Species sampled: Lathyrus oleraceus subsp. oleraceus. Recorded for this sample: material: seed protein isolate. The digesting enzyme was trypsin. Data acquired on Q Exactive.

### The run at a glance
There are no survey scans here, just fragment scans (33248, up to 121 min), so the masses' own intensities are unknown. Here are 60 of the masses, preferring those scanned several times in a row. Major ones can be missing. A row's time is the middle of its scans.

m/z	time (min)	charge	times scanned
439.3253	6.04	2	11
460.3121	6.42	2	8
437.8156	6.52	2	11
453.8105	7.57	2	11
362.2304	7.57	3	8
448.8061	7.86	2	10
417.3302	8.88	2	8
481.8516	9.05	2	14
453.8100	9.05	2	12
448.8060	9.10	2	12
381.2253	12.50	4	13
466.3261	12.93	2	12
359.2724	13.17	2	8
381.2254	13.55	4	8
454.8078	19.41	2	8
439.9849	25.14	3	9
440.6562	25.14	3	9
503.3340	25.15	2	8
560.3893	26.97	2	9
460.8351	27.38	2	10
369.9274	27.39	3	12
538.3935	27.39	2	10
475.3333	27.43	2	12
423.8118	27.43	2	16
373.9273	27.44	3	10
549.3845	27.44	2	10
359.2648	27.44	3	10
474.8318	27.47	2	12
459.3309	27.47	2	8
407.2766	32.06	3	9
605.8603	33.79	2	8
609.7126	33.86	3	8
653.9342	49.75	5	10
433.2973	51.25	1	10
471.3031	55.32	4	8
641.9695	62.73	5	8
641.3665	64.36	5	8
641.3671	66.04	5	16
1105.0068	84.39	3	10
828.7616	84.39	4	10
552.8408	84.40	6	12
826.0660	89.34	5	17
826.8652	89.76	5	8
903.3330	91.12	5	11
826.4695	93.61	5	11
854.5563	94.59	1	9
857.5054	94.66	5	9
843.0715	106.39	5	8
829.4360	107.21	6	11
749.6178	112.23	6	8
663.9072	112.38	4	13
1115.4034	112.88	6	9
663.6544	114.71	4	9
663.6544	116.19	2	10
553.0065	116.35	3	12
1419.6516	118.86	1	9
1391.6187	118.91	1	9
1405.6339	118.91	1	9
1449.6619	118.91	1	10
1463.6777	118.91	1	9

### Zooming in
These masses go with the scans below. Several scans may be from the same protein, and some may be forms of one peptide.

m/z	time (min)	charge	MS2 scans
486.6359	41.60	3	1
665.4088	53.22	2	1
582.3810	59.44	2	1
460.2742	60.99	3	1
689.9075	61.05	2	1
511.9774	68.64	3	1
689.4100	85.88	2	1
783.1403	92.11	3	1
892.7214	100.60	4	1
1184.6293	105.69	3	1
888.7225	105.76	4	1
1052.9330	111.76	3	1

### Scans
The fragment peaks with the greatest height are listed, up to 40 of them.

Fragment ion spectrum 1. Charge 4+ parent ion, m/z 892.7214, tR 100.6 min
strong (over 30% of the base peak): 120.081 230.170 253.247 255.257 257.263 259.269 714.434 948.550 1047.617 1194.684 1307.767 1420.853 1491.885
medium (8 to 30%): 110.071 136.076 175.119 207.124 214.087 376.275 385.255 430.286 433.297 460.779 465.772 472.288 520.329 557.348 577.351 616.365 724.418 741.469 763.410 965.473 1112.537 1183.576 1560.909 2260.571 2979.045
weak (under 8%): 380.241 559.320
Fragment matches: y1 (175.119); y3 (385.255); y4 (472.288); y5 (559.320); y7 (763.410); y9 (965.473); y10 (1112.537); y11 (1183.576); b6 (714.434); b8 (948.550); b9 (1047.617); b10 (1194.684); b11 (1307.767); b12 (1420.853); b13 (1491.885); b8-H2O 2+ (465.772); b14-H2O (1560.909); Imm-H (110.071); Imm-F (120.081); cleaved tag (230.170)
Candidate: [TMT6plex]-GIAAATPHVFLLASQVFM[Oxidation]EGVAFSDGFSSPIR (good, 90%)
Source protein: DUF7733 domain-containing protein (KIW84_065345, A0A9D5AA18)

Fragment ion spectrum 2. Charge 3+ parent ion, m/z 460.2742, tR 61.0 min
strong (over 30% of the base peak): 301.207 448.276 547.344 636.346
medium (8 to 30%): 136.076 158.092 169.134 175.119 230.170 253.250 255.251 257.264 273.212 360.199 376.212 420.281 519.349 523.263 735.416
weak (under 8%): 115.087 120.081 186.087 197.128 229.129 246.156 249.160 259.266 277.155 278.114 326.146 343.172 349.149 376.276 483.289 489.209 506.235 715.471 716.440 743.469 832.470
Fragment matches: y1 (175.119); y2 (246.156); y3 (360.199); y4 (523.263); y5 (636.346); y6 (735.416); y7 (832.470); b1 (301.207); b2 (448.276); b3 (547.344); b5 (743.469); y1-NH3 (158.092); y2-NH3 (229.129); y3-NH3 (343.172); y4-NH3 (506.235); a1 (273.212); a2 (420.281); a3 (519.349); a5 (715.471); internal VP-CO (169.134); internal NA (186.087); internal VP (197.128); internal LY-CO (249.160); internal LY (277.155); internal YN (278.114); internal YNA (349.149); Imm-F (120.081); Imm-Y (136.076); cleaved tag (230.170)
Candidate: [TMT6plex]-AFVPVLYNAR (firm, 99%)
Source protein: DUF7733 domain-containing protein (KIW84_065345, A0A9D5AA18)

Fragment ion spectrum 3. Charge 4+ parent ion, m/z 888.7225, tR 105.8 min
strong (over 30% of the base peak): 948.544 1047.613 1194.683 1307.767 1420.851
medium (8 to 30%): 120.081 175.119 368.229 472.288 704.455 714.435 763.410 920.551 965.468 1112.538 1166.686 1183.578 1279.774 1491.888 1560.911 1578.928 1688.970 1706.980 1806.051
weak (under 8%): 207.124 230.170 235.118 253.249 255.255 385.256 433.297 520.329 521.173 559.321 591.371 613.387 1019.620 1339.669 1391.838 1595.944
Against scan 1, this peptide measures about 16.00 Da lighter. Shared peaks include that scan's y1, y3, y4, y5, y7, y9, y10 and y11.
Fragment matches: y1 (175.119); y3 (385.256); y4 (472.288); y5 (559.321); y7 (763.410); y9 (965.468); y10 (1112.538); y11 (1183.578); y13 (1339.669); b5 (613.387); b6 (714.435); b8 (948.544); b9 (1047.613); b10 (1194.683); b11 (1307.767); b12 (1420.851); b13 (1491.888); b14 (1578.928); b15 (1706.980); b16 (1806.051); y3-NH3 (368.229); b14-H2O (1560.911); b15-H2O (1688.970); a8 (920.551); a9 (1019.620); a10 (1166.686); a11 (1279.774); internal PH-CO (207.124); internal PH (235.118); Imm-F (120.081); cleaved tag (230.170)
Candidate: [TMT6plex]-GIAAATPHVFLLASQVFMEGVAFSDGFSSPIR (firm, 99%)
Source protein: DUF7733 domain-containing protein (KIW84_065345, A0A9D5AA18)

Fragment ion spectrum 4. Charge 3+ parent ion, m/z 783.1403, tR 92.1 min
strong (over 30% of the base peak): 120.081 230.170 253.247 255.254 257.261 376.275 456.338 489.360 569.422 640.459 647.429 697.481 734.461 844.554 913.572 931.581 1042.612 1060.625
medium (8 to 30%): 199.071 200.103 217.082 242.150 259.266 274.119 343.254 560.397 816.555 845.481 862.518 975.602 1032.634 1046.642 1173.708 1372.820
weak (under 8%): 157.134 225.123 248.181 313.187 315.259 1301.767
Fragment matches: y1 (376.275); y2 (489.360); y3 (560.397); y4 (647.429); y5 (734.461); y6 (862.518); y7 (975.602); y8 (1046.642); b1 (343.254); b2 (456.338); b3 (569.422); b4 (640.459); b5 (697.481); b6 (844.554); b7 (931.581); b8 (1060.625); b9 (1173.708); b10 (1301.767); b7-H2O (913.572); b8-H2O (1042.612); a1 (315.259); a6 (816.555); a8 (1032.634); internal SE-H2O (199.071); internal QA (200.103); internal SE (217.082); internal IQ (242.150); internal IQA (313.187); Imm-F (120.081); cleaved tag (230.170)
Candidate: [TMT6plex]-LLLAGFSEIQALQSSAIK[TMT6plex] (firm, 99%)
Source protein: Anamorsin homolog (KIW84_073998, A0A9D4ZWA8)

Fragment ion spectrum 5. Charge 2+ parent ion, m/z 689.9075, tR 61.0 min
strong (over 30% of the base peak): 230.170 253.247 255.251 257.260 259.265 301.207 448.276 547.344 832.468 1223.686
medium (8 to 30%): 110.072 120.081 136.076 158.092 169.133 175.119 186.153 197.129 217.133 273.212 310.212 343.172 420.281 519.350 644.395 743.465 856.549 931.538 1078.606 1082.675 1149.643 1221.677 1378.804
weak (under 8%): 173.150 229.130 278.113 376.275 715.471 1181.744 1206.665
Same neutral mass as scan 2, at another charge and at about the same time. The peaks in common include that scan's b1, b2, b3, b5, y1 and y7.
Fragment matches: y1 (175.119); y7 (832.468); y8 (931.538); y9 (1078.606); b1 (301.207); b2 (448.276); b3 (547.344); b4 (644.395); b5 (743.465); b6 (856.549); y1-NH3 (158.092); y2-NH3 (229.130); y3-NH3 (343.172); a1 (273.212); a2 (420.281); a3 (519.350); a5 (715.471); p (1378.804); internal VP-CO (169.133); internal VP (197.129); internal YN (278.113); internal PVL (310.212); Imm-F (120.081); Imm-Y (136.076); cleaved tag (230.170)
Candidate: [TMT6plex]-AFVPVLYNAR (firm, 99%)
Source protein: DUF7733 domain-containing protein (KIW84_065345, A0A9D5AA18)

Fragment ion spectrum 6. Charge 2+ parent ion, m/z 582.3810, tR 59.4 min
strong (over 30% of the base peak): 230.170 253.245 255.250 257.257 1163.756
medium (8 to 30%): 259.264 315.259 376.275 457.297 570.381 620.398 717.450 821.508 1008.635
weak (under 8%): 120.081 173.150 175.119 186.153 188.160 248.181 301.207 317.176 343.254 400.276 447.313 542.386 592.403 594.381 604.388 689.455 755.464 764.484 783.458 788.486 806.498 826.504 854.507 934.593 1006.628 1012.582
Fragment matches: y1 (376.275); y2 (447.313); y3 (594.381); y5 (764.484); y6 (821.508); b1 (343.254); b2 (400.276); b3 (457.297); b4 (570.381); b5 (717.450); b6 (788.486); y4-H2O (689.455); a1 (315.259); a4 (542.386); p (1163.756); Imm-F (120.081); cleaved tag (230.170)
Candidate: [TMT6plex]-LGGLFAK[TMT6plex] (firm, 99%)
Source protein: Protein transport protein Sec31B (KIW84_075147, A0A9D4ZXQ5)

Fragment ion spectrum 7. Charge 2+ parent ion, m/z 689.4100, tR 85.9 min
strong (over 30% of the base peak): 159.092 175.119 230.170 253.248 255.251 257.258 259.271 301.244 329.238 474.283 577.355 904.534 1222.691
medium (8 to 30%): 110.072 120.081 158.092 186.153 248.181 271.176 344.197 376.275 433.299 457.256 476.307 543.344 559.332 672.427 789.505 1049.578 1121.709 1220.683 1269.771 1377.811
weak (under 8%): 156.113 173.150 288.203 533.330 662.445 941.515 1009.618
Fragment matches: y1 (175.119); y2 (288.203); y3 (474.283); y8 (1049.578); b1 (329.238); b2 (476.307); b3 (577.355); b5 (789.505); b6 (904.534); y1-NH3 (158.092); y2-NH3 (271.176); y3-NH3 (457.256); b4-H2O (672.427); a1 (301.244); p (1377.811); Imm-F (120.081); Imm-W (159.092); cleaved tag (230.170)
Candidate: [TMT6plex]-VFTIVDWLR (firm, 99%)
Source protein: DUF7733 domain-containing protein (KIW84_065345, A0A9D5AA18)

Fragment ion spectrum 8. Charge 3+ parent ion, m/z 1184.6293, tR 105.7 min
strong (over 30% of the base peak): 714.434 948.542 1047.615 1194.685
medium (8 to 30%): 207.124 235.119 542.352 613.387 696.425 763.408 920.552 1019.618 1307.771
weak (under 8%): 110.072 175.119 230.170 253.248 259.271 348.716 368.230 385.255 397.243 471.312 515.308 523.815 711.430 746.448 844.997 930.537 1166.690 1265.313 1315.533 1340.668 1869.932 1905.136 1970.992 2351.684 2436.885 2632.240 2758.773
Same neutral mass as scan 3, in a different charge state and at about the same time. Shared peaks include that scan's b6, b8, b9, b10, b11, y1, y3 and y7.
Fragment matches: y1 (175.119); y3 (385.255); y7 (763.408); b3 (471.312); b4 (542.352); b5 (613.387); b6 (714.434); b8 (948.542); b9 (1047.615); b10 (1194.685); b11 (1307.771); b13 2+ (746.448); y3-NH3 (368.230); b6-H2O (696.425); b8-H2O (930.537); b9-H2O 2+ (515.308); b15-H2O 2+ (844.997); a8 (920.552); a9 (1019.618); a10 (1166.690); internal PH-CO (207.124); internal PH (235.119); Imm-H (110.072); cleaved tag (230.170)
Candidate: [TMT6plex]-GIAAATPHVFLLASQVFMEGVAFSDGFSSPIR (good, 90%)
Source protein: DUF7733 domain-containing protein (KIW84_065345, A0A9D5AA18)

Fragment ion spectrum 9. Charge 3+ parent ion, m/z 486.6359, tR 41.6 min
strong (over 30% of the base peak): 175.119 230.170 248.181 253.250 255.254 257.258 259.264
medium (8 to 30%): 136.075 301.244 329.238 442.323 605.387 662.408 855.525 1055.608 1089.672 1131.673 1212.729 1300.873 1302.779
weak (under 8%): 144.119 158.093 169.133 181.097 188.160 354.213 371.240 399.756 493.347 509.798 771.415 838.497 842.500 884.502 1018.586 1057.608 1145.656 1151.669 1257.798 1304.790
Fragment matches: y1 (175.119); b1 (329.238); b2 (442.323); b4 2+ (371.240); b8 (1057.608); y1-NH3 (158.093); a1 (301.244); cleaved tag (230.170)
Candidate: [TMT6plex]-VLK[Succinyl]AGGTTLIR (fair, 75%); alternatively other (speculative, 25%)
Source protein: Anamorsin homolog (KIW84_073998, A0A9D4ZWA8), if the peptide is right

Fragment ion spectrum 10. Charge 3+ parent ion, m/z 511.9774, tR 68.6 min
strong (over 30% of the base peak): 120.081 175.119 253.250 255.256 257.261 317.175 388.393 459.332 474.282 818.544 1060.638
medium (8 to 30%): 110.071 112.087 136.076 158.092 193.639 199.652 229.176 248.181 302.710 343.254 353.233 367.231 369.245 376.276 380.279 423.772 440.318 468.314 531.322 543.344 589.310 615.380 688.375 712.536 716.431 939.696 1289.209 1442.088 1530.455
Relative to scan 7, this peptide measures about 156.10 Da heavier. The peaks in common include scan 7's y1 and y3. Moved by the same mass: scan 7's b6 to 1060.638 (b7 here).
Fragment matches: y1 (175.119); y3 (474.282); y4 (589.310); y5 (688.375); b1 2+ (193.639); b4 2+ (367.231); b5 2+ (423.772); b7 (1060.638); y1-NH3 (158.092); b2-NH3 (468.314); b3-NH3 (615.380); b4-NH3 (716.431); Imm-R-NH3 (112.087); Imm-F (120.081)
Candidate: [TMT6plex]-RVFTIVDWLR (firm, 99%)
Source protein: DUF7733 domain-containing protein (KIW84_065345, A0A9D5AA18)

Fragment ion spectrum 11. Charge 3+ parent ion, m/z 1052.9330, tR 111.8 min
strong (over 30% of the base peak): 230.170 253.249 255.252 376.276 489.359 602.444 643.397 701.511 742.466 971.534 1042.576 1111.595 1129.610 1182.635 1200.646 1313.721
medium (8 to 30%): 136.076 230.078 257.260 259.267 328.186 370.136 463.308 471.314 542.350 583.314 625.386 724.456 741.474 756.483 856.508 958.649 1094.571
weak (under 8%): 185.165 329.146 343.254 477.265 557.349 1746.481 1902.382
Fragment matches: y1 (376.276); y2 (489.359); y3 (602.444); y4 (701.511); y7 (958.649); b1 (343.254); b2 (471.314); b3 (542.350); b4 (643.397); b5 (742.466); b6 (856.508); b7 (971.534); b8 (1042.576); b9 (1129.610); b10 (1200.646); b11 (1313.721); b4-H2O (625.386); b5-H2O (724.456); b9-H2O (1111.595); b10-H2O (1182.635); internal ND (230.078); internal LVD (328.186); internal VND (329.146); Imm-Y (136.076); cleaved tag (230.170)
Candidate: [TMT6plex]-LQATVNDASALVDMYYTIGSLVLIK[TMT6plex] (firm, 99%)
Source protein: Dolichyl-diphosphooligosaccharide--protein glycosyltransferase subunit 2 (KIW84_032010, A0A9D5B1D2)

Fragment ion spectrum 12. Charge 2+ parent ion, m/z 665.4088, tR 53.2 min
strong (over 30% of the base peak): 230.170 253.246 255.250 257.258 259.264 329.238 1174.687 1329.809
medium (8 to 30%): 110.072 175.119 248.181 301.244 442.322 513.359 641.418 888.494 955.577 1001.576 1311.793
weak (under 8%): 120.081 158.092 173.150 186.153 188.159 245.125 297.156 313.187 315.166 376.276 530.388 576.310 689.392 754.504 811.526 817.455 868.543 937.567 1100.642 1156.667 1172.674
Fragment matches: y1 (175.119); y6 (576.310); y7 (689.392); y8 (817.455); y9 (888.494); y10 (1001.576); b1 (329.238); b2 (442.322); b3 (513.359); b4 (641.418); b5 (754.504); b6 (811.526); b7 (868.543); b8 (955.577); y1-NH3 (158.092); y2-NH3 (245.125); b8-H2O (937.567); a1 (301.244); p (1329.809); internal LAQ (313.187); internal LGGS (315.166); cleaved tag (230.170)
Candidate: [TMT6plex]-VLAQLGGSISR (firm, 99%)
Source protein: Signal recognition particle 54 kDa protein (KIW84_077017, A0A9D5A064)

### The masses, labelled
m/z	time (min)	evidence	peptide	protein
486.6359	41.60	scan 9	[TMT6plex]-VLK[Succinyl]AGGTTLIR (uncertain)	Anamorsin homolog (A0A9D4ZWA8), if the peptide is right
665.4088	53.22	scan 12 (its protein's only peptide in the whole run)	[TMT6plex]-VLAQLGGSISR	Signal recognition particle 54 kDa protein (A0A9D5A064) (rests on one peptide)
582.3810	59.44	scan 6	[TMT6plex]-LGGLFAK[TMT6plex]	Protein transport protein Sec31B (A0A9D4ZXQ5)
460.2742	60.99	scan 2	[TMT6plex]-AFVPVLYNAR	DUF7733 domain-containing protein (A0A9D5AA18)
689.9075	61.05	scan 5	[TMT6plex]-AFVPVLYNAR	DUF7733 domain-containing protein (A0A9D5AA18)
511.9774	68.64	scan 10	[TMT6plex]-RVFTIVDWLR	DUF7733 domain-containing protein (A0A9D5AA18)
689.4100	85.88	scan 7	[TMT6plex]-VFTIVDWLR	DUF7733 domain-containing protein (A0A9D5AA18)
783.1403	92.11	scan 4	[TMT6plex]-LLLAGFSEIQALQSSAIK[TMT6plex]	Anamorsin homolog (A0A9D4ZWA8)
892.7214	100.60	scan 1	[TMT6plex]-GIAAATPHVFLLASQVFM[Oxidation]EGVAFSDGFSSPIR	DUF7733 domain-containing protein (A0A9D5AA18)
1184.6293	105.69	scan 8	[TMT6plex]-GIAAATPHVFLLASQVFMEGVAFSDGFSSPIR	DUF7733 domain-containing protein (A0A9D5AA18)
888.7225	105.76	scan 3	[TMT6plex]-GIAAATPHVFLLASQVFMEGVAFSDGFSSPIR	DUF7733 domain-containing protein (A0A9D5AA18)
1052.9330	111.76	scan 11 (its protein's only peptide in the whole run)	[TMT6plex]-LQATVNDASALVDMYYTIGSLVLIK[TMT6plex]	Dolichyl-diphosphooligosaccharide--protein glycosyltransferase subunit 2 (A0A9D5B1D2) (rests on one peptide)

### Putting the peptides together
- Scans 1, 2, 3, 5, 7, 8 and 10: 4 peptides of DUF7733 domain-containing protein (KIW84_065345, A0A9D5AA18). These scans cover residues 142-193 of its 251 residues.